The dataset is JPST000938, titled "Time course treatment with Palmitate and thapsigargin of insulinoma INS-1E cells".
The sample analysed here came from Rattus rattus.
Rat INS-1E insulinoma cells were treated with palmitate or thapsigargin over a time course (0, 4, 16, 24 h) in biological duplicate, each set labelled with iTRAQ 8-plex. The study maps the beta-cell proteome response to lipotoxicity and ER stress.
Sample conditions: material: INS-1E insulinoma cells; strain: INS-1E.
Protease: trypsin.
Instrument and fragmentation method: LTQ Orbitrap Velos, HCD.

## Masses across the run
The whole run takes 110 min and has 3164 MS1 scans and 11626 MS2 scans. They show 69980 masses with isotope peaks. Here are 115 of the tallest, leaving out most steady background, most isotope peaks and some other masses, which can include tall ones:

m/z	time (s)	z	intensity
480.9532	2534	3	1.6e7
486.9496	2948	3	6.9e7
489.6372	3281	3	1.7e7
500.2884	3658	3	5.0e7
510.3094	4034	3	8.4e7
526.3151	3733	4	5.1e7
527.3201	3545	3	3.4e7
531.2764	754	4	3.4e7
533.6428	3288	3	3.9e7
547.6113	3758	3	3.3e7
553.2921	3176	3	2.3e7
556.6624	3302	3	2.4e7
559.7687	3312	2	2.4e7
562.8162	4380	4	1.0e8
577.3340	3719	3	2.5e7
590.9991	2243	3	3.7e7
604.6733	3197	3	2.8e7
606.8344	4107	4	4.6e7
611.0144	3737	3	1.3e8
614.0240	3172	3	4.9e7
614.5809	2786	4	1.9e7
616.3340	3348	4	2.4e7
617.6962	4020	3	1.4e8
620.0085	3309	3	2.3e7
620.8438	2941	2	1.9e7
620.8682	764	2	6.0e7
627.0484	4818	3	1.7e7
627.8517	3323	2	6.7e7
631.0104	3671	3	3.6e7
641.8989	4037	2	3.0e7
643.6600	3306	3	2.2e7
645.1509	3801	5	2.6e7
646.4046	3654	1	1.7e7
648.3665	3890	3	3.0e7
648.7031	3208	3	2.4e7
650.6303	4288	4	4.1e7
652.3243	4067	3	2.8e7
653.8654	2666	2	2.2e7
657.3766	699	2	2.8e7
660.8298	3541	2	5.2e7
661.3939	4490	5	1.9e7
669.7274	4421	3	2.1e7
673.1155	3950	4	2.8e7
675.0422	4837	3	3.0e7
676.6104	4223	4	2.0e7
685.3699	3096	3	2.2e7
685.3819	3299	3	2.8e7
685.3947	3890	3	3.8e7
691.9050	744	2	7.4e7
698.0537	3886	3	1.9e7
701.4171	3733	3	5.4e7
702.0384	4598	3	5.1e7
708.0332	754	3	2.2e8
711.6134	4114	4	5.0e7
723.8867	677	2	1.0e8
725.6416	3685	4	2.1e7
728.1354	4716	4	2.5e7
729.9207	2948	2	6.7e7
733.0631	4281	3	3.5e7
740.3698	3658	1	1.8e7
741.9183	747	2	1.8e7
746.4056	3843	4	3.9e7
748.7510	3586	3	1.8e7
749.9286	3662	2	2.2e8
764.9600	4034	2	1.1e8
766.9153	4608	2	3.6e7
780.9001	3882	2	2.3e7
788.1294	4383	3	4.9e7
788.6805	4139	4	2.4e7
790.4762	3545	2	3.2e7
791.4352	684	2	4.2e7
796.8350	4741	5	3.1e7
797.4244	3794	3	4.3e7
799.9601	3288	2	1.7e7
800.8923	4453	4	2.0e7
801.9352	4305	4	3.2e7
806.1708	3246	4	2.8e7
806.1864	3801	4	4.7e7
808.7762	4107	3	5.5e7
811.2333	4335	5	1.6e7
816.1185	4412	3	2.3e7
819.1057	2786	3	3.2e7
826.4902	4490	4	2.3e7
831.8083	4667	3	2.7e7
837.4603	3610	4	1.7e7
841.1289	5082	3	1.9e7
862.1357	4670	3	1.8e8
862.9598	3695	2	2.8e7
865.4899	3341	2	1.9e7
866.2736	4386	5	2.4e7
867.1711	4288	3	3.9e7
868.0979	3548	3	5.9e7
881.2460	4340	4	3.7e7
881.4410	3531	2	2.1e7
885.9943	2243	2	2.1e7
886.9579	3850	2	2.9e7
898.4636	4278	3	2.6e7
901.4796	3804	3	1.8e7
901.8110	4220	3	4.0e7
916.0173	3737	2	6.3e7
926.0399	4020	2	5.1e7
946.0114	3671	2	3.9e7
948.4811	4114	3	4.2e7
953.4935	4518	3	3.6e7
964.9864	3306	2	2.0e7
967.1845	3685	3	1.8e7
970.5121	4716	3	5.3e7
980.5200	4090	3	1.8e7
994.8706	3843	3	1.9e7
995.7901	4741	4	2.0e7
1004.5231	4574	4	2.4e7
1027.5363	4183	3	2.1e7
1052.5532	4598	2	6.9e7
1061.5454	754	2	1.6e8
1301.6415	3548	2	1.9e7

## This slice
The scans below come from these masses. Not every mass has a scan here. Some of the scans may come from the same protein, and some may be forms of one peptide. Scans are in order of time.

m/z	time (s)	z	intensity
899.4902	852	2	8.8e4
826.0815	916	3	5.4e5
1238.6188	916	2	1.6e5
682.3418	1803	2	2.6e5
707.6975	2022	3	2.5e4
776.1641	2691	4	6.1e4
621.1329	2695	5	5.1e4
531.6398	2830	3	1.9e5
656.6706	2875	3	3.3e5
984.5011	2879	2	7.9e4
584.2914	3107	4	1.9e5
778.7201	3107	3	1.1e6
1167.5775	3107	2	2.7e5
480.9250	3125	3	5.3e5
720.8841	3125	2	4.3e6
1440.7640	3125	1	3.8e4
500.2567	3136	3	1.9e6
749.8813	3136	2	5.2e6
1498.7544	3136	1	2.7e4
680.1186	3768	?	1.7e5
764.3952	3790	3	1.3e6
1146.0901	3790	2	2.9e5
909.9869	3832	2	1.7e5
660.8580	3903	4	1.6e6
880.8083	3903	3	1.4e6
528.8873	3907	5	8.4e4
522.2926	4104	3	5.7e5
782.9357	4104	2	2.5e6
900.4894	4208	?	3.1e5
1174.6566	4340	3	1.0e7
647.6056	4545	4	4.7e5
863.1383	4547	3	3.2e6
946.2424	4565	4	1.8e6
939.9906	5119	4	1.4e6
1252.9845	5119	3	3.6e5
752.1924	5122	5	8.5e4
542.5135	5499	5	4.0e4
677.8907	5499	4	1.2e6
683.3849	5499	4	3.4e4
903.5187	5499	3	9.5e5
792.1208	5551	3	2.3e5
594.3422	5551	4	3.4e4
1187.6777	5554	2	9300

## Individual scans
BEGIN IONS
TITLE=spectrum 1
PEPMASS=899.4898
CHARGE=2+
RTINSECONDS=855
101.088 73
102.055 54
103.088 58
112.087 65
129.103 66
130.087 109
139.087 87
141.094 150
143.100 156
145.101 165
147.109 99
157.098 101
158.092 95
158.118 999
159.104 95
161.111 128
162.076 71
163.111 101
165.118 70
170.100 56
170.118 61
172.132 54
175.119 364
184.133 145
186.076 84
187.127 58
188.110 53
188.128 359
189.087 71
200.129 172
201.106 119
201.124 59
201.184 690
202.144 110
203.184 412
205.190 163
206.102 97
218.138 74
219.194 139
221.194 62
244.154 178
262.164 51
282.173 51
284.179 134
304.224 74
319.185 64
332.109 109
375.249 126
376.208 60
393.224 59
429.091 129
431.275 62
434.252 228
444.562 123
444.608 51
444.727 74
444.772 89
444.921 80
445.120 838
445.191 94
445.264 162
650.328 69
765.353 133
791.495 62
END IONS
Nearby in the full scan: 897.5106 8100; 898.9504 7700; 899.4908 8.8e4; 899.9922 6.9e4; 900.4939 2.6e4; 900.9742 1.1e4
Proposed peptide: [+304.2054]-ETDDIESPK[+304.2054]R (90%)
Source protein: LIM and calponin homology domains 1 (Limch1, A0A8I5XVC5, Rattus norvegicus)
Peak assignments: [(175.119, "y1+"), (434.252, "b1+"), (765.353, "b4+"), (158.092, "y1-NH3+"), (650.328, "b3+"), (112.087, "immonium R-NH3"), (791.495, "y4+"), (102.055, "immonium E")]

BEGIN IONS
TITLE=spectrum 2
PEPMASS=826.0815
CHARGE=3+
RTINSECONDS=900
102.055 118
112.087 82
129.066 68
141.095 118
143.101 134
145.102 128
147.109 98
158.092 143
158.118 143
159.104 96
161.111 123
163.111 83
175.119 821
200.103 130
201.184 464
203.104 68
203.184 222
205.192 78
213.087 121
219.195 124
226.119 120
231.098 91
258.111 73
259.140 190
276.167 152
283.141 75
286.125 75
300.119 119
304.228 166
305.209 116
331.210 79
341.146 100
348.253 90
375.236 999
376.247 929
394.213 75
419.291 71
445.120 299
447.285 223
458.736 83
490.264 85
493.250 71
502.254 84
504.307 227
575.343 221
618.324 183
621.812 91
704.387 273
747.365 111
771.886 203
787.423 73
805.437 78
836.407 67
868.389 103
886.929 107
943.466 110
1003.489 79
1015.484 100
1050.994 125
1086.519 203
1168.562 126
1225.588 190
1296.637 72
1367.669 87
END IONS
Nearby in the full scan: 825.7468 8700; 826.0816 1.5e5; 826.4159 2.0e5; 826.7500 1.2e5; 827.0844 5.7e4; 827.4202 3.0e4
Proposed peptide: [+304.2054]-AAGAETESAAAGPQGREQDVTR (99%)
Source protein: Sedoheptulokinase (Shpk, A6HGI8, Rattus norvegicus)
Peak assignments: [(375.236, "y3+"), (376.247, "b1+"), (175.119, "y1+"), (704.387, "b5+"), (504.307, "b3+"), (447.285, "b2+"), (575.343, "b4+"), (771.886, "y15++"), (1225.588, "y11-NH3+"), (259.140, "y2-NH3+"), (618.324, "y5+"), (276.167, "y2+"), (158.092, "y1-NH3+"), (200.103, "AGA internal"), (1168.562, "y10-NH3+"), (1050.994, "y21++"), (213.087, "ET-H2O internal"), (226.119, "PQ internal"), (102.055, "immonium E"), (305.209, "tag ion"), (747.365, "y6+"), (943.466, "y8-NH3+"), (886.929, "y17++"), (1015.484, "y20++"), (621.812, "y11++"), (231.098, "ET internal"), (348.253, "a1+"), (1367.669, "y13-NH3+"), (490.264, "y4+"), (112.087, "immonium R-NH3"), (1003.489, "b8-H2O+"), (805.437, "b6+"), (283.141, "GPQ internal"), (258.111, "EQ internal"), (787.423, "b6-H2O+"), (1296.637, "y12-NH3+"), (419.291, "a2+"), (129.066, "AG internal"), (203.104, "ET-CO internal"), (836.407, "y16++")]

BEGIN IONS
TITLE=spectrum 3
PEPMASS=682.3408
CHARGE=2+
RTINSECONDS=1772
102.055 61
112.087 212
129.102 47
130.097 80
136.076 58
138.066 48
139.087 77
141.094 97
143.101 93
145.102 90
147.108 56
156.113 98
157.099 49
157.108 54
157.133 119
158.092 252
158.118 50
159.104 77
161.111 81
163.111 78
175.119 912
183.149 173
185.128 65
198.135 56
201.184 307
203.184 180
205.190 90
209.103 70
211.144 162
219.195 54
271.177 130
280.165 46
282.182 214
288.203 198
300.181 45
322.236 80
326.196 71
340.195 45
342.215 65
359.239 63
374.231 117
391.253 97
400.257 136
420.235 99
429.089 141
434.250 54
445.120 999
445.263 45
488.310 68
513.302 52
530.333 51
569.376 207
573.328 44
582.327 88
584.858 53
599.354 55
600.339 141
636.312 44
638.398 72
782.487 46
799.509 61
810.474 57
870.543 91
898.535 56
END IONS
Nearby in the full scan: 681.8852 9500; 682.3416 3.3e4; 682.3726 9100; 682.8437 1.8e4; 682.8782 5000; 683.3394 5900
Proposed peptide: unknown

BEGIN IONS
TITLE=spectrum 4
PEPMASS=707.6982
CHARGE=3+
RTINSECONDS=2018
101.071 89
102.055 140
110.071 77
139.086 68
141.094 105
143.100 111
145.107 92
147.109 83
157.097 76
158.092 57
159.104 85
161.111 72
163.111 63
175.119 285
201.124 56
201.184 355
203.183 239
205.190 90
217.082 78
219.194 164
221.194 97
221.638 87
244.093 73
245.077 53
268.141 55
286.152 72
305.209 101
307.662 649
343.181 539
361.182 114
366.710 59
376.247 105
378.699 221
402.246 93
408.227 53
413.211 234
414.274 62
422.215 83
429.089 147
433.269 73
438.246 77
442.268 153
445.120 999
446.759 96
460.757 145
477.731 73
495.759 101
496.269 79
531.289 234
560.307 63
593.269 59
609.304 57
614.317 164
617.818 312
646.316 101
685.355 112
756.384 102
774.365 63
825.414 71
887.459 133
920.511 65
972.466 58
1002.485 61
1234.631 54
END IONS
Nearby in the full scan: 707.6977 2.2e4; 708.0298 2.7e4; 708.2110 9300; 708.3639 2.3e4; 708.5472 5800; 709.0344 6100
Proposed peptide: [+304.2054]-QRTTEAQDLQDEVQR (99%)
Source protein: Epidermal growth factor receptor pathway substrate 15 (Eps15, A0A8I5YC99, Rattus norvegicus)
Peak assignments: [(617.818, "b8++"), (175.119, "y1+"), (531.289, "y4+"), (460.757, "b5++"), (102.055, "immonium E"), (887.459, "y7+"), (646.316, "y5+"), (305.209, "tag ion"), (402.246, "y3+"), (101.071, "immonium Q"), (433.269, "b1+"), (286.152, "y2-NH3+"), (920.511, "b5+"), (560.307, "b7++"), (1002.485, "y8+"), (158.092, "y1-NH3+"), (609.304, "b8-NH3++"), (1234.631, "b8+")]

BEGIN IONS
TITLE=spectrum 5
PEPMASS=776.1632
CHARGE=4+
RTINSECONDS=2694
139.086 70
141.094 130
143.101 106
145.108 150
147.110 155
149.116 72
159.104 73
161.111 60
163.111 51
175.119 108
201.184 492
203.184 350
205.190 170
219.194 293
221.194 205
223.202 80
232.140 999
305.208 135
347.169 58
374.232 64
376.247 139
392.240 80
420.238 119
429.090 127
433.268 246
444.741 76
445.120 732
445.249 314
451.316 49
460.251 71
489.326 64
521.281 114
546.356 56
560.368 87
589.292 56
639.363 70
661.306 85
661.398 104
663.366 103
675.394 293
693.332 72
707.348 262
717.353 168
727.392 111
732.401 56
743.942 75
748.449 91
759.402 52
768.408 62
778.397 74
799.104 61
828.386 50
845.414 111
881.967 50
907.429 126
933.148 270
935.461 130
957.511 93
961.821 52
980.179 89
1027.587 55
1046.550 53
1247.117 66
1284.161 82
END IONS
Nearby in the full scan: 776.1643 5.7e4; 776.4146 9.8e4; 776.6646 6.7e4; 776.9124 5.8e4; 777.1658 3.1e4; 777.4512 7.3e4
Proposed peptide: [+304.2054]-SEADAEK[+304.2054]NLEEK[+304.2054]QGAEIDGR (99%)
Source protein: Nucleolin (Ncl, P13383, Rattus norvegicus)
Peak assignments: [(232.140, "y2+"), (707.348, "b4+"), (717.353, "y7+"), (305.208, "tag ion"), (907.429, "b6+"), (521.281, "b2+"), (727.392, "b8++"), (845.414, "y8+"), (175.119, "y1+"), (957.511, "b18+++"), (392.240, "b1+"), (778.397, "b5+"), (460.251, "y4+"), (639.363, "y9++"), (768.408, "y11++"), (799.104, "y16+++"), (347.169, "y3+"), (589.292, "y5+"), (732.401, "y14+++"), (759.402, "y11-H2O++"), (828.386, "y8-NH3+"), (881.967, "y13++")]

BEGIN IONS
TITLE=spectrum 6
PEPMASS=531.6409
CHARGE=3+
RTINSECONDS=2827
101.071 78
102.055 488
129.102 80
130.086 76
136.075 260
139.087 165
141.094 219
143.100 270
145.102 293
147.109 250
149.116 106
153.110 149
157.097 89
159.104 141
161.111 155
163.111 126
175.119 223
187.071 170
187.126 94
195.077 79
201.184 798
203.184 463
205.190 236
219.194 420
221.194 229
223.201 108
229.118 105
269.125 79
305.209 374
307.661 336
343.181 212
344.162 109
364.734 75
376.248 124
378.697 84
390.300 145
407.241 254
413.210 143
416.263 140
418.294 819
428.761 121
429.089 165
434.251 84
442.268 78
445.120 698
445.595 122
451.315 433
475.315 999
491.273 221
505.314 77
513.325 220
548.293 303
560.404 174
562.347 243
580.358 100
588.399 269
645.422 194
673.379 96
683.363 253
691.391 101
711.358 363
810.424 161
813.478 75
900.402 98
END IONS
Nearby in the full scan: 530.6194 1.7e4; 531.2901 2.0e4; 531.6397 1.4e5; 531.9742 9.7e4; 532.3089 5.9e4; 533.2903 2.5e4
Proposed peptide: none found

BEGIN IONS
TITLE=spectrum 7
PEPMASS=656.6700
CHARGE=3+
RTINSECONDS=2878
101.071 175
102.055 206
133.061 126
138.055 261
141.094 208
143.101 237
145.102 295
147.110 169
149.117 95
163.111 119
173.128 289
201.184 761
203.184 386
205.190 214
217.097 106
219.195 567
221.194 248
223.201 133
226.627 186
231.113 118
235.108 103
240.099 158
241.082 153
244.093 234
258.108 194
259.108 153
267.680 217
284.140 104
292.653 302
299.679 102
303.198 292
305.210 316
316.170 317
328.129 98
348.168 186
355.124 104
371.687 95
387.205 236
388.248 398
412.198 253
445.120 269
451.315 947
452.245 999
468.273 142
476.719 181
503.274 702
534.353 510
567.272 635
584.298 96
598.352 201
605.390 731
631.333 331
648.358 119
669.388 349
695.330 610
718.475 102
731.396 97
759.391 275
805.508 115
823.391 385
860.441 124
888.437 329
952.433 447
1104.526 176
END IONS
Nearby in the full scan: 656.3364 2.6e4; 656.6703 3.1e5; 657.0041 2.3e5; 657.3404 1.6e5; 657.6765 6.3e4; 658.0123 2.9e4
Proposed peptide: [+304.2054]-M[+15.9949]DQQEFSIAM[+15.9949]K[+304.2054] (99%)
Source protein: Intersectin 2 (Itsn2, A0A8I6A8K6, Rattus norvegicus)
Peak assignments: [(452.245, "b1+"), (451.315, "y1+"), (605.390, "y3-CH4SO+"), (503.274, "b2-CH4SO+"), (567.272, "b2+"), (695.330, "b3+"), (534.353, "y2-CH4SO+"), (952.433, "b5+"), (823.391, "b4+"), (669.388, "y3+"), (631.333, "b3-CH4SO+"), (888.437, "b5-CH4SO+"), (305.210, "tag ion"), (759.391, "b4-CH4SO+"), (267.680, "y2-CH4SO++"), (102.055, "immonium E"), (598.352, "y2+"), (101.071, "immonium Q"), (805.508, "y5-CH4SO+"), (299.679, "y2++"), (718.475, "y4-CH4SO+")]

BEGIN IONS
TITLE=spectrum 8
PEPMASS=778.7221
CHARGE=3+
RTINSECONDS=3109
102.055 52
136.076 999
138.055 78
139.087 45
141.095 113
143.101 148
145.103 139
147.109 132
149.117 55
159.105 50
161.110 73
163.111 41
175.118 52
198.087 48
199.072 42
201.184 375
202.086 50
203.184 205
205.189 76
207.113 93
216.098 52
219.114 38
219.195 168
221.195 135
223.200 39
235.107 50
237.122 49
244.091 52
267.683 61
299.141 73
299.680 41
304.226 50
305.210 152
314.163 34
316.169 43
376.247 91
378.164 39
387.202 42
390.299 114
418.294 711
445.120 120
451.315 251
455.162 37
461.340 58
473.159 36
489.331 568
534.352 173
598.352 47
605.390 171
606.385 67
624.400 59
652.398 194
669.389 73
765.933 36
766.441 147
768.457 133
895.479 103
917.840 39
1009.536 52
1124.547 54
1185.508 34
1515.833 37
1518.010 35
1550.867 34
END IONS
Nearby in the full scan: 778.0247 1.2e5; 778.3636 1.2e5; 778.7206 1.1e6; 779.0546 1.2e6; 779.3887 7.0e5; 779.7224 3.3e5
Proposed peptide: [+304.2054]-LAYNENDNTYYAM[+15.9949]K[+304.2054] (99%)
Source protein: Calcium/calmodulin-dependent protein kinase kinase 2 (Camkk2, O88831, Rattus norvegicus)
Peak assignments: [(136.076, "immonium Y"), (418.294, "b1+"), (489.331, "b2+"), (451.315, "y1+"), (652.398, "b3+"), (534.352, "y2-CH4SO+"), (605.390, "y3-CH4SO+"), (305.210, "tag ion"), (766.441, "b4+"), (768.457, "y4-CH4SO+"), (390.299, "a1+"), (895.479, "b5+"), (207.113, "AY-CO internal"), (669.389, "y3+"), (606.385, "y3-CH4SO+ M+1"), (267.683, "y2-CH4SO++"), (624.400, "a3+"), (461.340, "a2+"), (1124.547, "b7+"), (1009.536, "b6+"), (102.055, "immonium E"), (216.098, "NT internal"), (244.091, "NE internal"), (235.107, "AY internal"), (198.087, "NT-H2O internal"), (598.352, "y2+"), (299.680, "y2++"), (473.159, "NEND internal")]

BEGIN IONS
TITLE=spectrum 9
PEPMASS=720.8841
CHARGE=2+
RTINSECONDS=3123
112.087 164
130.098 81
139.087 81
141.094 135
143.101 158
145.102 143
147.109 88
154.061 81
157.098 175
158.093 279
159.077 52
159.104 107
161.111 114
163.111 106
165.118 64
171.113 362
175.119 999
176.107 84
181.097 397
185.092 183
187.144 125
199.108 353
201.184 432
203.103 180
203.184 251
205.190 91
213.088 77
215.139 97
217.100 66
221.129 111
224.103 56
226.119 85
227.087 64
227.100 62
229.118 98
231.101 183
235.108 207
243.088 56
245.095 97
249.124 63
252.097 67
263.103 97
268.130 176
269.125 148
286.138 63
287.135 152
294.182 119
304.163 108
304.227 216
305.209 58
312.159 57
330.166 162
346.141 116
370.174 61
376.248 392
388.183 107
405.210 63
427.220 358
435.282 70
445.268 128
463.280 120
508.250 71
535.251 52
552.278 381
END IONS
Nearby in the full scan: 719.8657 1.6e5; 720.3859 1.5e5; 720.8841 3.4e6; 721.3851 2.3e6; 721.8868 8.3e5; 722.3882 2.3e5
Proposed peptide: [+304.2054]-ASPTLDFTER (99%)
Source protein: Synaptojanin-1 (Synj1, Q62910, Rattus norvegicus)
Peak assignments: [(175.119, "y1+"), (376.248, "b1+"), (552.278, "y4+"), (427.220, "PTLD internal"), (158.093, "y1-NH3+"), (268.130, "SPT-H2O internal"), (112.087, "immonium R-NH3"), (330.166, "TLD internal"), (287.135, "y2-NH3+"), (445.268, "b2-H2O+"), (463.280, "b2+"), (304.163, "y2+"), (388.183, "y3-NH3+"), (405.210, "y3+"), (286.138, "SPT internal"), (305.209, "tag ion"), (312.159, "TLD-H2O internal"), (535.251, "y4-NH3+")]

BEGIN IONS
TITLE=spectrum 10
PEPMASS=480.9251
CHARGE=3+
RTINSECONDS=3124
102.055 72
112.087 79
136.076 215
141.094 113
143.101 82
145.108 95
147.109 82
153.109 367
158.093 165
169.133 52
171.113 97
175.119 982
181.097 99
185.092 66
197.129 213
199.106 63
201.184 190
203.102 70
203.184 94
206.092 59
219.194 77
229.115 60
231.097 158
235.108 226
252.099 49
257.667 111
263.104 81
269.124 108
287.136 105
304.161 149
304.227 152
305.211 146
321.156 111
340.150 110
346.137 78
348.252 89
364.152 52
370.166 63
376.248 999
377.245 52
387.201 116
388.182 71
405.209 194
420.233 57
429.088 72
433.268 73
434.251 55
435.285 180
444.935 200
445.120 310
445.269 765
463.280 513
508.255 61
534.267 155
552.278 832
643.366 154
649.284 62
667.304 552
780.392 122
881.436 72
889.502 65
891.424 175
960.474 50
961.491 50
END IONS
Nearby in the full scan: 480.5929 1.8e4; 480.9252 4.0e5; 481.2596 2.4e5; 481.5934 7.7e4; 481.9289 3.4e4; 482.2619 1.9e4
The same neutral mass as scan 9, in a different charge state and at about the same time. The peaks in common include scan 9's b1+, b2+, y1+, y2+, y3+ and y4+.
Proposed peptide: [+304.2054]-ASPTLDFTER (99%)
Source protein: Synaptojanin-1 (Synj1, Q62910, Rattus norvegicus)
Peak assignments: [(376.248, "b1+"), (175.119, "y1+"), (552.278, "y4+"), (445.269, "b2-H2O+"), (667.304, "y5+"), (463.280, "b2+"), (235.108, "DF-CO internal"), (405.209, "y3+"), (435.285, "a2+"), (158.093, "y1-NH3+"), (231.097, "TE internal"), (534.267, "y4-H2O+"), (643.366, "b4-H2O+"), (304.161, "y2+"), (305.211, "tag ion"), (780.392, "y6+"), (387.201, "y3-H2O+"), (287.136, "y2-NH3+"), (181.097, "PT-H2O internal"), (171.113, "PT-CO internal"), (348.252, "a1+"), (263.104, "DF internal"), (112.087, "immonium R-NH3"), (346.137, "DFT-H2O internal"), (881.436, "y7+"), (102.055, "immonium E"), (388.182, "y3-NH3+"), (203.102, "TE-CO internal"), (185.092, "SP internal"), (889.502, "b6+"), (199.106, "PT internal"), (229.115, "LD internal"), (364.152, "DFT internal"), (377.245, "b1+ M+1"), (961.491, "y8-H2O+ M+1"), (960.474, "y8-H2O+")]

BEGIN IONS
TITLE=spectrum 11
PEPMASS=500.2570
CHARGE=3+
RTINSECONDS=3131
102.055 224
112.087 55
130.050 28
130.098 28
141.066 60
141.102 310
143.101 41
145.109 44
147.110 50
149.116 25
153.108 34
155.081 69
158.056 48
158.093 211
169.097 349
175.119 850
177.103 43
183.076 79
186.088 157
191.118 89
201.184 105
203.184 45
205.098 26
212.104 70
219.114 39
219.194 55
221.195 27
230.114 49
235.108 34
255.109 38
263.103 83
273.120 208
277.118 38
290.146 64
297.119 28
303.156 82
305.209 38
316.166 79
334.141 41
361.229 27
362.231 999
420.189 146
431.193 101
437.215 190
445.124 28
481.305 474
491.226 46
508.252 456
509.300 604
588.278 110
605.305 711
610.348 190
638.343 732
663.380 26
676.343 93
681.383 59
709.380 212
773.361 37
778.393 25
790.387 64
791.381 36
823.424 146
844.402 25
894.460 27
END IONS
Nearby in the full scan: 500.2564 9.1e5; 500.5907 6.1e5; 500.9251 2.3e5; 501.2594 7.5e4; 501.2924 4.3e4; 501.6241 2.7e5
Proposed peptide: [+304.2054]-GFEANAPAFDR (99%)
Source protein: Synaptojanin-1 (Synj1, Q62910, Rattus norvegicus)
Peak assignments: [(362.231, "b1+"), (175.119, "y1+"), (638.343, "b3+"), (605.305, "y5+"), (509.300, "b2+"), (481.305, "a2+"), (508.252, "y4+"), (169.097, "AP internal"), (141.102, "AP-CO internal"), (102.055, "immonium E"), (709.380, "b4+"), (158.093, "y1-NH3+"), (273.120, "y2-NH3+"), (437.215, "y3+"), (610.348, "a3+"), (186.088, "AN internal"), (823.424, "b5+"), (420.189, "y3-NH3+"), (588.278, "y5-NH3+"), (431.193, "PAFD internal"), (676.343, "y6+"), (263.103, "FD internal"), (303.156, "y5++"), (316.166, "PAF internal"), (790.387, "y7+"), (290.146, "y2+"), (681.383, "a4+"), (112.087, "immonium R-NH3"), (491.226, "y4-NH3+"), (334.141, "AFD internal"), (219.114, "y3++"), (277.118, "FE internal"), (305.209, "tag ion"), (773.361, "y7-NH3+"), (791.381, "y7+ M+1"), (235.108, "FD-CO internal"), (894.460, "b6+"), (844.402, "y8-NH3+")]

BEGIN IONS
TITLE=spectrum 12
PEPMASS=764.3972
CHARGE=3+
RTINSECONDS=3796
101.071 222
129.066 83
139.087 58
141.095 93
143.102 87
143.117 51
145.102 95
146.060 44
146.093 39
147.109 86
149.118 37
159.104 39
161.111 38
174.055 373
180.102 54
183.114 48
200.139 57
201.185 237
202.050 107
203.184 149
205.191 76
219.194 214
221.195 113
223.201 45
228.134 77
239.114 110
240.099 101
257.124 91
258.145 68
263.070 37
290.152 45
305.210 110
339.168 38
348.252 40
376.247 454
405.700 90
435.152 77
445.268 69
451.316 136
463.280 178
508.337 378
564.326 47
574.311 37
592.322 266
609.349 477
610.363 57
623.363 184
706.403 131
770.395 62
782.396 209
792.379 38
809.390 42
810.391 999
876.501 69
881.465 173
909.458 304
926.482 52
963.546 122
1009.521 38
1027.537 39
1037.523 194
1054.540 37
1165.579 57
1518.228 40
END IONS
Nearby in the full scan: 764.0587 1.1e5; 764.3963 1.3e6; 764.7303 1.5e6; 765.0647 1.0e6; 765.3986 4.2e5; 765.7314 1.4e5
Proposed peptide: [+304.2054]-ASEW[+31.9898]VQQVSGLM[+15.9949]DGK[+304.2054] (90%)
Source protein: Alanine--tRNA ligase, cytoplasmic (Aars1, P50475, Rattus norvegicus)
Peak assignments: [(810.391, "b4+"), (376.247, "b1+"), (508.337, "y2+"), (909.458, "b5+"), (592.322, "b3+"), (101.071, "immonium Q"), (782.396, "a4+"), (1037.523, "b6+"), (623.363, "y3+"), (463.280, "b2+"), (881.465, "a5+"), (451.316, "y1+"), (706.403, "y4-CH4SO+"), (963.546, "y7-CH4SO+"), (305.210, "tag ion"), (257.124, "QQ internal"), (435.152, "SEW[+31.9898] internal"), (228.134, "VQ internal"), (445.268, "b2-H2O+"), (876.501, "y6-CH4SO+"), (258.145, "SGL internal"), (770.395, "y4+"), (1165.579, "b7+"), (200.139, "VQ-CO internal"), (564.326, "a3+"), (348.252, "a1+"), (1027.537, "y7+"), (1009.521, "y7-H2O+"), (792.379, "b4-H2O+"), (574.311, "b3-H2O+"), (263.070, "M[+15.9949]D internal")]

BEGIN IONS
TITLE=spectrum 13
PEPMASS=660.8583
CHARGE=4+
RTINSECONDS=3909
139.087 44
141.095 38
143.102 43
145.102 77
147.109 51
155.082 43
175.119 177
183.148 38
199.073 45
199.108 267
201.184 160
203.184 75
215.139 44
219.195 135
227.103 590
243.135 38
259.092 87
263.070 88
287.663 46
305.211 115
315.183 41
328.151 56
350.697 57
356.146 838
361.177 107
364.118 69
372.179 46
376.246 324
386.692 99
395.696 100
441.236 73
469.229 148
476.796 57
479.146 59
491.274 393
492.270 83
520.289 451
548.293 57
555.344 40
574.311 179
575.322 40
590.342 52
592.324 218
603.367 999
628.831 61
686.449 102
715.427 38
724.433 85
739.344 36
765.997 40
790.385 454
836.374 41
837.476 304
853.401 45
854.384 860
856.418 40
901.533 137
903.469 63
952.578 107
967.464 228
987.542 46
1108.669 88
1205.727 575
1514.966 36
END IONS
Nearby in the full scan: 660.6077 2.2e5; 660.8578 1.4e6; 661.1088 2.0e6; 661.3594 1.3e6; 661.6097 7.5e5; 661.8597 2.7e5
Proposed peptide: [+304.2054]-ADTM[+15.9949]DLPEELPGVK[+304.2054]PFTR (99%)
Source protein: Methylmalonyl-CoA mutase, mitochondrial (Mmut, D3ZKG1, Rattus norvegicus)
Peak assignments: [(603.367, "y8++"), (854.384, "b5+"), (356.146, "PEE internal"), (227.103, "PE internal"), (1205.727, "y8+"), (790.385, "b5-CH4SO+"), (520.289, "y4+"), (491.274, "b2+"), (376.246, "b1+"), (837.476, "y12++"), (199.108, "PE-CO internal"), (967.464, "b6+"), (592.324, "b3+"), (574.311, "b3-H2O+"), (175.119, "y1+"), (469.229, "LPEE internal"), (305.211, "tag ion"), (952.578, "y5+"), (686.449, "PGVK[+304.2054] internal"), (263.070, "M[+15.9949]D internal"), (1108.669, "y7+"), (259.092, "EE internal"), (724.433, "y10++"), (492.270, "b2+ M+1"), (364.118, "DTM[+15.9949] internal"), (903.469, "b6-CH4SO+"), (479.146, "DTM[+15.9949]D internal"), (476.796, "y5++"), (372.179, "EEL internal"), (215.139, "EL-CO internal"), (155.082, "PG internal"), (836.374, "b5-H2O+"), (575.322, "b3-H2O+ M+1"), (715.427, "y10-H2O++"), (243.135, "EL internal"), (739.344, "b4+")]

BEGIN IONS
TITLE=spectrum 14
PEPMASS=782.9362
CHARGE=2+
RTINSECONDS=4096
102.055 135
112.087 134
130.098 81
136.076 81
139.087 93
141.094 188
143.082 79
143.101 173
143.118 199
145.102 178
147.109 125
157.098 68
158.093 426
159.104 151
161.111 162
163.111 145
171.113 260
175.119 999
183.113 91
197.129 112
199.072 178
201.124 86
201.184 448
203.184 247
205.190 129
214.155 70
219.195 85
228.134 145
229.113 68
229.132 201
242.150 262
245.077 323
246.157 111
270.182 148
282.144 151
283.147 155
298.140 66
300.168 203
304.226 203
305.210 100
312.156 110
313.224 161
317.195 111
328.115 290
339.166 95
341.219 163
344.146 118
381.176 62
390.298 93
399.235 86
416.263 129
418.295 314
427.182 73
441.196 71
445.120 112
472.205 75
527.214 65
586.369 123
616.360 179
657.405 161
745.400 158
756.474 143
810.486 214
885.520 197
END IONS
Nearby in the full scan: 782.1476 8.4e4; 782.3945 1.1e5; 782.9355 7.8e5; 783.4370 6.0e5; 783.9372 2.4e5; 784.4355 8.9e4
Proposed peptide: [+304.2054]-LM[+15.9949]DEVAGIVAAR (99%)
Source protein: Cytosolic acyl coenzyme A thioester hydrolase (Acot7, Q64559, Rattus norvegicus)
Peak assignments: [(175.119, "y1+"), (158.093, "y1-NH3+"), (418.295, "b1+"), (242.150, "AGI internal"), (300.168, "y3-NH3+"), (229.132, "y2-NH3+"), (885.520, "y9+"), (616.360, "b3-CH4SO+"), (341.219, "VAGI internal"), (657.405, "y7+"), (745.400, "b4-CH4SO+"), (270.182, "GIV internal"), (228.134, "VAG internal"), (756.474, "y8+"), (102.055, "immonium E"), (112.087, "immonium R-NH3"), (416.263, "y4+"), (586.369, "y6+"), (344.146, "DEV internal"), (246.157, "y2+"), (317.195, "y3+"), (305.210, "tag ion"), (399.235, "y4-NH3+")]

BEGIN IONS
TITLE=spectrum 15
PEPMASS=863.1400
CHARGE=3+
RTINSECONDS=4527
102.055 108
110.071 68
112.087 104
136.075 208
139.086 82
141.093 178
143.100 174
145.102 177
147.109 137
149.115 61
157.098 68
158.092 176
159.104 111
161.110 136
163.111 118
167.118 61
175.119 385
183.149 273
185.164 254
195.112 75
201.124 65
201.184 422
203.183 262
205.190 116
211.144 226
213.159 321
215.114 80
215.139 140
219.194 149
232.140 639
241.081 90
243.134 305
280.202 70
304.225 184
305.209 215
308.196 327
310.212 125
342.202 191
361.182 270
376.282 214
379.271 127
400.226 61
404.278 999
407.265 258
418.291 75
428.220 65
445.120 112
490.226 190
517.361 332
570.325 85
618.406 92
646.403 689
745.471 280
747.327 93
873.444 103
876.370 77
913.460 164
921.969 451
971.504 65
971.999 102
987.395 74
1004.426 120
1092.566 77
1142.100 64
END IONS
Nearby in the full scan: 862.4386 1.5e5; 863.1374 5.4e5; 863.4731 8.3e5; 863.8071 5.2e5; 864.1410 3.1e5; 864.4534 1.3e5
Proposed peptide: [+304.2054]-VLEVPPIVYLRQEQEEEGR (99%)
Source protein: Cytosolic acyl coenzyme A thioester hydrolase (Acot7, Q64559, Rattus norvegicus)
Peak assignments: [(404.278, "b1+"), (646.403, "b3+"), (232.140, "y2+"), (921.969, "y15++"), (175.119, "y1+"), (517.361, "b2+"), (308.196, "PPI internal"), (213.159, "IV internal"), (243.134, "LE internal"), (745.471, "b4+"), (183.149, "PI-CO internal"), (361.182, "y3+"), (407.265, "VPPI internal"), (185.164, "IV-CO internal"), (211.144, "PI internal"), (305.209, "tag ion"), (376.282, "a1+"), (136.075, "immonium Y"), (342.202, "LEV internal"), (490.226, "y4+"), (158.092, "y1-NH3+"), (913.460, "y15-NH3++"), (215.139, "LE-CO internal"), (310.212, "PIV internal"), (1004.426, "y8+"), (102.055, "immonium E"), (112.087, "immonium R-NH3"), (873.444, "y14++"), (971.999, "y16++ M+1"), (747.327, "y6+"), (618.406, "a3+"), (570.325, "PPIVY internal"), (215.114, "y2-NH3+"), (876.370, "y7+"), (1092.566, "y18++"), (195.112, "PP internal"), (987.395, "y8-NH3+"), (971.504, "y16++"), (167.118, "PP-CO internal")]

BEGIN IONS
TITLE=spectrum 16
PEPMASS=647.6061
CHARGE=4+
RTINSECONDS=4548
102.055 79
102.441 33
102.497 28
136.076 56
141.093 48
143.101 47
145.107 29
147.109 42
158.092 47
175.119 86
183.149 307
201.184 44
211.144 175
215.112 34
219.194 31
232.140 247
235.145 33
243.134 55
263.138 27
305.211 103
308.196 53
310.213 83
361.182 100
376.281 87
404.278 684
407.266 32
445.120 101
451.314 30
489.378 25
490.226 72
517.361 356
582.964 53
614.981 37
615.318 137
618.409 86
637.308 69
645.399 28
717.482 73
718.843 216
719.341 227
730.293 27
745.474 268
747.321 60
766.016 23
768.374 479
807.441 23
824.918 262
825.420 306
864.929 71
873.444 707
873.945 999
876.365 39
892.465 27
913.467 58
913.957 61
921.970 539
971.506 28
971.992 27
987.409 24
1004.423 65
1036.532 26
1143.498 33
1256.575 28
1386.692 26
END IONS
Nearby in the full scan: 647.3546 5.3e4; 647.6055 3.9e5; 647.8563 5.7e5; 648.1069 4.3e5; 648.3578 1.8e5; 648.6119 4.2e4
The same neutral mass as scan 15, at another charge and at about the same time. Recurring here: that scan's y3+, y4+, y6+, y7+, y8+, y14++, y15++ and y16++.
Proposed peptide: [+304.2054]-VLEVPPIVYLRQEQEEEGR (99%)
Source protein: Cytosolic acyl coenzyme A thioester hydrolase (Acot7, Q64559, Rattus norvegicus)
Peak assignments: [(873.945, "y14++ M+1"), (873.444, "y14++"), (404.278, "b1+"), (921.970, "y15++"), (768.374, "y12++"), (517.361, "b2+"), (183.149, "PI-CO internal"), (825.420, "y13++ M+1"), (745.474, "b4+"), (824.918, "y13++"), (232.140, "y2+"), (719.341, "y11++ M+1"), (718.843, "y11++"), (211.144, "PI internal"), (305.211, "tag ion"), (361.182, "y3+"), (376.281, "a1+"), (618.409, "a3+"), (175.119, "y1+"), (310.213, "PIV internal"), (102.055, "immonium E"), (717.482, "a4+"), (490.226, "y4+"), (864.929, "y14-NH3++"), (637.308, "y10++"), (1004.423, "y8+"), (913.957, "y15-NH3++ M+1"), (747.321, "y6+"), (913.467, "y15-NH3++"), (136.076, "immonium Y"), (243.134, "LE internal"), (308.196, "PPI internal"), (158.092, "y1-NH3+"), (876.365, "y7+"), (614.981, "y15+++"), (215.112, "y2-NH3+"), (235.145, "VY-CO internal"), (1143.498, "y9-NH3+"), (407.266, "VPPI internal"), (1256.575, "y10-NH3+"), (971.506, "y16++"), (971.992, "y16++ M+1"), (263.138, "VY internal"), (730.293, "y6-NH3+"), (987.409, "y8-NH3+")]

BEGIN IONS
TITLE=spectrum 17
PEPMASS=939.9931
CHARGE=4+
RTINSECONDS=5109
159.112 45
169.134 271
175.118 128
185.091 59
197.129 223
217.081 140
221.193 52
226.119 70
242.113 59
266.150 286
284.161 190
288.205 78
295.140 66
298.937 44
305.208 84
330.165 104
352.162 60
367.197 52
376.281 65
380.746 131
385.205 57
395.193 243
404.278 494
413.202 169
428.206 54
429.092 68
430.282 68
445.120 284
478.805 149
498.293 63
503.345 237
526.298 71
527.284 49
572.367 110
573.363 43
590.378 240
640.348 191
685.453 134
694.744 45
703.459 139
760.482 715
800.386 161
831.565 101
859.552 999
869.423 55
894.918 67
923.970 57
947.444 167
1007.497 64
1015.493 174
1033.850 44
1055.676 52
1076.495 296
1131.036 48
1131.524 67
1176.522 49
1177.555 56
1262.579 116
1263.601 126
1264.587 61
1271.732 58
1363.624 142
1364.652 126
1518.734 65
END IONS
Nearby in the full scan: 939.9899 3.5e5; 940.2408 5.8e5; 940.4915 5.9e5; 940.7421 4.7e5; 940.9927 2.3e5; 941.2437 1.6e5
Proposed peptide: [+304.2054]-VVSIGVPVSELLDDPSGPAGSLTSVEFC[+57.0215]GGTHLR (99%)
Source protein: Alanine--tRNA ligase, cytoplasmic (Aars1, P50475, Rattus norvegicus)
Peak assignments: [(859.552, "b6+"), (760.482, "b5+"), (404.278, "b1+"), (1076.495, "y9+"), (266.150, "PVS-H2O internal"), (169.134, "VP-CO internal"), (590.378, "b3+"), (503.345, "b2+"), (197.129, "VP internal"), (640.348, "y6+"), (284.161, "PVS internal"), (1015.493, "y20++"), (413.202, "PVSE internal"), (947.444, "y8+"), (800.386, "y7+"), (1363.624, "y12+"), (217.081, "SE internal"), (703.459, "b4+"), (685.453, "b4-H2O+"), (175.118, "y1+"), (1263.601, "y11+ M+1"), (1262.579, "y11+"), (572.367, "b3-H2O+"), (330.165, "SEL internal"), (831.565, "a6+"), (305.208, "tag ion"), (288.205, "y2+"), (526.298, "y4+"), (226.119, "GPA internal"), (894.918, "y17++"), (376.281, "a1+"), (1518.734, "y30-H2O++"), (1264.587, "y11+ M+2"), (242.113, "PSG internal"), (185.091, "PS internal"), (1271.732, "b10+"), (1055.676, "b8+"), (527.284, "PAGSLT internal"), (573.363, "b3-H2O+ M+1")]

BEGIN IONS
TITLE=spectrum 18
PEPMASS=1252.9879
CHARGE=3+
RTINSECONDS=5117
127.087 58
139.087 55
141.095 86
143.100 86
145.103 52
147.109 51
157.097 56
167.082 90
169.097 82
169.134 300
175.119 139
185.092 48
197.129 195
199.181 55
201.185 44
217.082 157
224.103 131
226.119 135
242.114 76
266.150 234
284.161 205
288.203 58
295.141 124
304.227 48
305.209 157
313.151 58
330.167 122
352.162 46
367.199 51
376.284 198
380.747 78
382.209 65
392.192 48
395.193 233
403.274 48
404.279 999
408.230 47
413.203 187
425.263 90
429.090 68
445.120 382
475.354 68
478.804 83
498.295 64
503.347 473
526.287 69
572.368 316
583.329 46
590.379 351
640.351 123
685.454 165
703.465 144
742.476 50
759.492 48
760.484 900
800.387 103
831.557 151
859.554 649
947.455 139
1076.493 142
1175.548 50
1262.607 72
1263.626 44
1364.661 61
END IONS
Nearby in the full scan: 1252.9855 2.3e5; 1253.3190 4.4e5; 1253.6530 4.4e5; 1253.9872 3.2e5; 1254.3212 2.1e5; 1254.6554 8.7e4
Same neutral mass as scan 17, at another charge and at about the same time. Recurring here: scan 17's b5+, b6+, y1+, y2+, y6+, y7+, y8+ and y9+.
Proposed peptide: [+304.2054]-VVSIGVPVSELLDDPSGPAGSLTSVEFC[+57.0215]GGTHLR (90%)
Source protein: Alanine--tRNA ligase, cytoplasmic (Aars1, P50475, Rattus norvegicus)
Peak assignments: [(404.279, "b1+"), (760.484, "b5+"), (859.554, "b6+"), (503.347, "b2+"), (590.379, "b3+"), (572.368, "b3-H2O+"), (169.134, "VP-CO internal"), (266.150, "PVS-H2O internal"), (284.161, "PVS internal"), (376.284, "a1+"), (197.129, "VP internal"), (413.203, "PVSE internal"), (685.454, "b4-H2O+"), (217.082, "SE internal"), (305.209, "tag ion"), (831.557, "a6+"), (703.465, "b4+"), (1076.493, "y9+"), (947.455, "y8+"), (175.119, "y1+"), (226.119, "GPA internal"), (224.103, "PSG-H2O internal"), (640.351, "y6+"), (330.167, "SEL internal"), (800.387, "y7+"), (425.263, "y3+"), (167.082, "PS-H2O internal"), (169.097, "PA internal"), (242.114, "PSG internal"), (1262.607, "y11+"), (526.287, "PVSEL internal"), (475.354, "a2+"), (313.151, "SGPA internal"), (288.203, "y2+"), (157.097, "GV internal"), (742.476, "b5-H2O+"), (1175.548, "y10+"), (185.092, "PS internal"), (408.230, "y3-NH3+"), (583.329, "y5+"), (1263.626, "y11+ M+1")]

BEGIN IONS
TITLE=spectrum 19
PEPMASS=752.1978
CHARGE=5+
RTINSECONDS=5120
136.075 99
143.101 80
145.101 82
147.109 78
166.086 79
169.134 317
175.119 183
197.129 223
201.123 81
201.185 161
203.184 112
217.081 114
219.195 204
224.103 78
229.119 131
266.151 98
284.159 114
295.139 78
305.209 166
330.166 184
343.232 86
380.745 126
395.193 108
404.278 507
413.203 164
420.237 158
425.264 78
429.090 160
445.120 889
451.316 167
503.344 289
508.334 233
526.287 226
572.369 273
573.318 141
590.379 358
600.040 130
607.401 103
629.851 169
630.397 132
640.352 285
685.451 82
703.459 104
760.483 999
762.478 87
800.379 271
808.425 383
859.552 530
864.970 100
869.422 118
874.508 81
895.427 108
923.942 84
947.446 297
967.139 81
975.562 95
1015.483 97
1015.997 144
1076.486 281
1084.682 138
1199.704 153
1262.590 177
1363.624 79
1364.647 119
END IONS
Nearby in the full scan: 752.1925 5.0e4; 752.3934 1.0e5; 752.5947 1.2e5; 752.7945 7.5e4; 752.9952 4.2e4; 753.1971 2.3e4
The same neutral mass as scan 17, at another charge and at about the same time. The peaks in common include scan 17's y1+, y6+, y7+, y8+, y9+, y11+, y12+ and y20++.
Proposed peptide: [+304.2054]-VVSIGVPVSELLDDPSGPAGSLTSVEFC[+57.0215]GGTHLR (90%)
Source protein: Alanine--tRNA ligase, cytoplasmic (Aars1, P50475, Rattus norvegicus)
Peak assignments: [(760.483, "b5+"), (859.552, "b6+"), (404.278, "b1+"), (590.379, "b3+"), (169.134, "VP-CO internal"), (947.446, "y8+"), (503.344, "b2+"), (640.352, "y6+"), (1076.486, "y9+"), (572.369, "b3-H2O+"), (800.379, "y7+"), (526.287, "PVSEL internal"), (197.129, "VP internal"), (330.166, "SEL internal"), (175.119, "y1+"), (1262.590, "y11+"), (305.209, "tag ion"), (413.203, "PVSE internal"), (1015.997, "y20++ M+1"), (229.119, "LD internal"), (1364.647, "y12+ M+1"), (217.081, "SE internal"), (284.159, "PVS internal"), (703.459, "b4+"), (266.151, "PVS-H2O internal"), (1015.483, "y20++"), (685.451, "b4-H2O+"), (201.123, "SI internal"), (1363.624, "y12+"), (425.264, "y3+")]

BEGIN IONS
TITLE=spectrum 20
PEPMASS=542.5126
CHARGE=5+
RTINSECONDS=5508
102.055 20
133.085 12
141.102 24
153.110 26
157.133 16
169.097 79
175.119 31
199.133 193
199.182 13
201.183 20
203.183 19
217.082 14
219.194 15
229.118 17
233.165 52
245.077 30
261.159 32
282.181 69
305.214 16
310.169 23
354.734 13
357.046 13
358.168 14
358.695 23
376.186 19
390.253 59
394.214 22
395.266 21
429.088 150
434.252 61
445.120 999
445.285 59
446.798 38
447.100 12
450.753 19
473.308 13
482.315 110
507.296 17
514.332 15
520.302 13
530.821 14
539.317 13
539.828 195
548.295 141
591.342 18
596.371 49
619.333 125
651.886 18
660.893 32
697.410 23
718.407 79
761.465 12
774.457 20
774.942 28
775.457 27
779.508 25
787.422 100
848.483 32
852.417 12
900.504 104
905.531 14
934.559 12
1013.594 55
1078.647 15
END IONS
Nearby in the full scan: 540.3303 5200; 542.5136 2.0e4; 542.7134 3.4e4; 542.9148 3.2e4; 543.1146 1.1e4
Proposed peptide: [+304.2054]-ENAPAIIFIDEIDAIATK[+304.2054]R (99%)
Source protein: 26S proteasome regulatory subunit 6B (Psmc4, Q63570, Rattus norvegicus)
Peak assignments: [(539.828, "y7++"), (548.295, "b2+"), (619.333, "b3+"), (482.315, "y6++"), (900.504, "b6+"), (787.422, "b5+"), (718.407, "y10++"), (282.181, "PAI internal"), (434.252, "b1+"), (390.253, "y4++"), (445.285, "AIIF internal"), (1013.594, "b7+"), (596.371, "y8++"), (446.798, "y5++"), (660.893, "y9++"), (848.483, "y12++"), (175.119, "y1+"), (774.942, "y11++"), (775.457, "y11++ M+1"), (779.508, "y4+"), (697.410, "y16+++"), (395.266, "PAII internal"), (102.055, "immonium E"), (376.186, "FID internal"), (591.342, "a3+"), (651.886, "y9-H2O++"), (305.214, "tag ion"), (1078.647, "y7+"), (530.821, "y7-H2O++"), (520.302, "a2+"), (354.734, "y3++"), (473.308, "y6-H2O++")]

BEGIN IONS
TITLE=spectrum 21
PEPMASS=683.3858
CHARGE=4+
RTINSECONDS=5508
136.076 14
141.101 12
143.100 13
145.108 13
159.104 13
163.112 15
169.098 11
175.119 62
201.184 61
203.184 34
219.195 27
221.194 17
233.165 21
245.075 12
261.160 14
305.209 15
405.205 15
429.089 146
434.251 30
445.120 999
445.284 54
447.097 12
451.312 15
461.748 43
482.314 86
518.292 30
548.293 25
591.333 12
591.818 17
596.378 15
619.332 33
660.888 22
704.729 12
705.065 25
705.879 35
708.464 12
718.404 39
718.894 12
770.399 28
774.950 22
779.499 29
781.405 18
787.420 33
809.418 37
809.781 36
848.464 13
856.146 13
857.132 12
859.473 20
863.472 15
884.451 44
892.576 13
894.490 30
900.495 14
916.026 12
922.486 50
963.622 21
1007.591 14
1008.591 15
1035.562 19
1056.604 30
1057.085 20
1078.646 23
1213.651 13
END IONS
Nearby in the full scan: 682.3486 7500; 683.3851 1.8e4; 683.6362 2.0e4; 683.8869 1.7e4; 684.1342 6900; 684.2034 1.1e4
Proposed peptide: none found

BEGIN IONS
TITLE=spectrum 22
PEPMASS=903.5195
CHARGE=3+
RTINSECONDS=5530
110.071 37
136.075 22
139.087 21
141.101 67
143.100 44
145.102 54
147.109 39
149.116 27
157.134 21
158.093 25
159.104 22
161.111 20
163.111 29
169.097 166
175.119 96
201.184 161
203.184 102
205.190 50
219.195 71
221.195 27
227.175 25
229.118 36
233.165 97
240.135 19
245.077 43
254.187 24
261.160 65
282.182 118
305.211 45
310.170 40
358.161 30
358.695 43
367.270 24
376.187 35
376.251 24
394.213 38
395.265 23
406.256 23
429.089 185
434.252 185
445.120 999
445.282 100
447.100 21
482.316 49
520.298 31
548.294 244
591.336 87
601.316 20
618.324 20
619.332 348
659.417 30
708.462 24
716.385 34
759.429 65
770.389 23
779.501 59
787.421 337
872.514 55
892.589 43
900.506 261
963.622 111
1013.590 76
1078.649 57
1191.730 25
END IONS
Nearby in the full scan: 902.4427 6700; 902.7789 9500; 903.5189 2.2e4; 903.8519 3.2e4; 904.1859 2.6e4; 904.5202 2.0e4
The same neutral mass as scan 20, in a different charge state and at about the same time. Shared peaks include scan 20's b3+, b5+, b6+, b7+, y1+, y4+, y6++ and y7+.
Proposed peptide: [+304.2054]-ENAPAIIFIDEIDAIATK[+304.2054]R (99%)
Source protein: 26S proteasome regulatory subunit 6B (Psmc4, Q63570, Rattus norvegicus)
Peak assignments: [(619.332, "b3+"), (787.421, "b5+"), (900.506, "b6+"), (548.294, "b2+"), (434.252, "b1+"), (169.097, "AP internal"), (282.182, "PAI internal"), (963.622, "y6+"), (445.282, "AIIF internal"), (233.165, "IF-CO internal"), (175.119, "y1+"), (591.336, "a3+"), (1013.590, "b7+"), (141.101, "AP-CO internal"), (759.429, "a5+"), (261.160, "IF internal"), (779.501, "y4+"), (1078.649, "y7+"), (872.514, "a6+"), (482.316, "y6++"), (305.211, "tag ion"), (245.077, "DE internal"), (892.589, "y5+"), (229.118, "ID internal"), (376.187, "FID internal"), (716.385, "b4+"), (520.298, "a2+"), (358.161, "IDE internal"), (158.093, "y1-NH3+"), (227.175, "II internal"), (1191.730, "y8+"), (708.462, "y3+"), (770.389, "b5-NH3+"), (395.265, "PAII internal"), (406.256, "a1+"), (601.316, "b3-H2O+"), (240.135, "APA internal")]

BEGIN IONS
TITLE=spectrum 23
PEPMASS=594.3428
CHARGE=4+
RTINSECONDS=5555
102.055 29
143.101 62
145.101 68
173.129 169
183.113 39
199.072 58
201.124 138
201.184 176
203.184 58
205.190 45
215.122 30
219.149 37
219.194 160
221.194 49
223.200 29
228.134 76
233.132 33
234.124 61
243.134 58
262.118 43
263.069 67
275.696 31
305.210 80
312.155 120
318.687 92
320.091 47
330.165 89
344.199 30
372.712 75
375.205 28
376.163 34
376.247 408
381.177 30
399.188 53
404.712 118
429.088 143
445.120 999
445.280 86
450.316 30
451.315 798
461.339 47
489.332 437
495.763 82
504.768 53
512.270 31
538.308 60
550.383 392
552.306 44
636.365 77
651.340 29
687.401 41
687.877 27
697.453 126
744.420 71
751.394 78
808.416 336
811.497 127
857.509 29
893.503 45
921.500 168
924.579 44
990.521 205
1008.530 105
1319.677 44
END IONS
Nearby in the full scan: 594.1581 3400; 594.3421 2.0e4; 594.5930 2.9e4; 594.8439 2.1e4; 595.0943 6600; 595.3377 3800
Proposed peptide: [+304.2054]-ALM[+15.9949]DGLSLESLLNFVK[+304.2054] (99%)
Source protein: Nardilysin (Nrdc, P47245, Rattus norvegicus)
Peak assignments: [(451.315, "y1+"), (489.332, "b2+"), (376.247, "b1+"), (550.383, "y2+"), (808.416, "b5+"), (990.521, "b7-H2O+"), (173.129, "LS-CO internal"), (921.500, "b6+"), (201.124, "LS internal"), (811.497, "y4+"), (697.453, "y3+"), (312.155, "SLE-H2O internal"), (1008.530, "b7+"), (330.165, "SLE internal"), (305.210, "tag ion"), (751.394, "b4+"), (636.365, "b3+"), (228.134, "LN internal"), (744.420, "b5-CH4SO+"), (263.069, "M[+15.9949]D internal"), (234.124, "NF-CO internal"), (243.134, "LE internal"), (320.091, "M[+15.9949]DG internal"), (461.339, "a2+"), (893.503, "a6+"), (1319.677, "b10-H2O+"), (924.579, "y5+"), (262.118, "NF internal"), (687.401, "b4-CH4SO+"), (183.113, "LS-H2O internal"), (275.696, "y2++"), (102.055, "immonium E"), (857.509, "b6-CH4SO+"), (375.205, "LNF internal")]

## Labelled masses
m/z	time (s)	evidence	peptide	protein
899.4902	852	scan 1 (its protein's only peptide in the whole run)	[+304.2054]-ETDDIESPK[+304.2054]R	Limch1 (rests on one peptide)
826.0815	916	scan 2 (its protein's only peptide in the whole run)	[+304.2054]-AAGAETESAAAGPQGREQDVTR	Shpk (rests on one peptide)
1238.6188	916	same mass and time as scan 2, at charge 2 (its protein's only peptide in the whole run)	[+304.2054]-AAGAETESAAAGPQGREQDVTR	Shpk (rests on one peptide)
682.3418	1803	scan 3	not assigned	-
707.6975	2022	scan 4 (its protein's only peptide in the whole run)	[+304.2054]-QRTTEAQDLQDEVQR	Eps15 (rests on one peptide)
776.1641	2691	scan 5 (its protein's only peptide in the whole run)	[+304.2054]-SEADAEK[+304.2054]NLEEK[+304.2054]QGAEIDGR	Ncl (rests on one peptide)
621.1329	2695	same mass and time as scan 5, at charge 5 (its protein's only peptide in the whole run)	[+304.2054]-SEADAEK[+304.2054]NLEEK[+304.2054]QGAEIDGR	Ncl (rests on one peptide)
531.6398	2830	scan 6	not assigned	-
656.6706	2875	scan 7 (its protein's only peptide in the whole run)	[+304.2054]-M[+15.9949]DQQEFSIAM[+15.9949]K[+304.2054]	Itsn2 (rests on one peptide)
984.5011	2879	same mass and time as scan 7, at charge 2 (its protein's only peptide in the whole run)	[+304.2054]-M[+15.9949]DQQEFSIAM[+15.9949]K[+304.2054]	Itsn2 (rests on one peptide)
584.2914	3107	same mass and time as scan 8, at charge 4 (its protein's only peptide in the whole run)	[+304.2054]-LAYNENDNTYYAM[+15.9949]K[+304.2054]	Camkk2 (rests on one peptide)
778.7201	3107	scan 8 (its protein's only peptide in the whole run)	[+304.2054]-LAYNENDNTYYAM[+15.9949]K[+304.2054]	Camkk2 (rests on one peptide)
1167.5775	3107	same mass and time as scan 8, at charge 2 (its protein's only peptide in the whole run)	[+304.2054]-LAYNENDNTYYAM[+15.9949]K[+304.2054]	Camkk2 (rests on one peptide)
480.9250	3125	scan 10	[+304.2054]-ASPTLDFTER	Synj1
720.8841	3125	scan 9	[+304.2054]-ASPTLDFTER	Synj1
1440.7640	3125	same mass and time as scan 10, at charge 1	[+304.2054]-ASPTLDFTER	Synj1
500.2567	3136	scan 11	[+304.2054]-GFEANAPAFDR	Synj1
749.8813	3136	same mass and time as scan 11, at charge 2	[+304.2054]-GFEANAPAFDR	Synj1
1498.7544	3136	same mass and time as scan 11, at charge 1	[+304.2054]-GFEANAPAFDR	Synj1
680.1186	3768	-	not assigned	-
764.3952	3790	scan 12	[+304.2054]-ASEW[+31.9898]VQQVSGLM[+15.9949]DGK[+304.2054]	Aars1
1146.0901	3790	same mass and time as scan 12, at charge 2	[+304.2054]-ASEW[+31.9898]VQQVSGLM[+15.9949]DGK[+304.2054]	Aars1
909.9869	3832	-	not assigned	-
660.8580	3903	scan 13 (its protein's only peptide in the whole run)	[+304.2054]-ADTM[+15.9949]DLPEELPGVK[+304.2054]PFTR	Mmut (rests on one peptide)
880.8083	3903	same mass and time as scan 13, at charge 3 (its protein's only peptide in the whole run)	[+304.2054]-ADTM[+15.9949]DLPEELPGVK[+304.2054]PFTR	Mmut (rests on one peptide)
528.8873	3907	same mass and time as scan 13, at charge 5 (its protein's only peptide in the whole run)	[+304.2054]-ADTM[+15.9949]DLPEELPGVK[+304.2054]PFTR	Mmut (rests on one peptide)
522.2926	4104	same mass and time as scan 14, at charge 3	[+304.2054]-LM[+15.9949]DEVAGIVAAR	Acot7
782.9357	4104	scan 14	[+304.2054]-LM[+15.9949]DEVAGIVAAR	Acot7
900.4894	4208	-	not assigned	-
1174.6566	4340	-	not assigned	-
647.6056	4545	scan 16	[+304.2054]-VLEVPPIVYLRQEQEEEGR	Acot7
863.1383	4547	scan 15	[+304.2054]-VLEVPPIVYLRQEQEEEGR	Acot7
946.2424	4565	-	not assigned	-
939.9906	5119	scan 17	[+304.2054]-VVSIGVPVSELLDDPSGPAGSLTSVEFC[+57.0215]GGTHLR	Aars1
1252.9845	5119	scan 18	[+304.2054]-VVSIGVPVSELLDDPSGPAGSLTSVEFC[+57.0215]GGTHLR	Aars1
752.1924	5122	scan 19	[+304.2054]-VVSIGVPVSELLDDPSGPAGSLTSVEFC[+57.0215]GGTHLR	Aars1
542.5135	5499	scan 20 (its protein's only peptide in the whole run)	[+304.2054]-ENAPAIIFIDEIDAIATK[+304.2054]R	Psmc4 (rests on one peptide)
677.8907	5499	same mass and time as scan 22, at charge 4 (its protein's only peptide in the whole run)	[+304.2054]-ENAPAIIFIDEIDAIATK[+304.2054]R	Psmc4 (rests on one peptide)
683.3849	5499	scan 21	not assigned	-
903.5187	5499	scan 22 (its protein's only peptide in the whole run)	[+304.2054]-ENAPAIIFIDEIDAIATK[+304.2054]R	Psmc4 (rests on one peptide)
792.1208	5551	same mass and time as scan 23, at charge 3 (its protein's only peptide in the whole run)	[+304.2054]-ALM[+15.9949]DGLSLESLLNFVK[+304.2054]	Nrdc (rests on one peptide)
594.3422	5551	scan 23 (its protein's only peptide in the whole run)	[+304.2054]-ALM[+15.9949]DGLSLESLLNFVK[+304.2054]	Nrdc (rests on one peptide)
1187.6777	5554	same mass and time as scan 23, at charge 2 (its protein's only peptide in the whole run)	[+304.2054]-ALM[+15.9949]DGLSLESLLNFVK[+304.2054]	Nrdc (rests on one peptide)

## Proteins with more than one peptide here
- Scans 9, 10 and 11: 2 peptides of Synaptojanin-1 (Synj1, Q62910, Rattus norvegicus). These scans cover residues 274-284 and 1565-1574 of its 1574 residues.
- Scans 12, 17, 18 and 19: 2 peptides of Alanine--tRNA ligase, cytoplasmic (Aars1, P50475, Rattus norvegicus). These scans cover residues 696-729 and 916-930 of its 968 residues.
- Scans 14, 15 and 16: 2 peptides of Cytosolic acyl coenzyme A thioester hydrolase (Acot7, Q64559, Rattus norvegicus). These scans cover residues 174-192 and 254-265 of its 381 residues.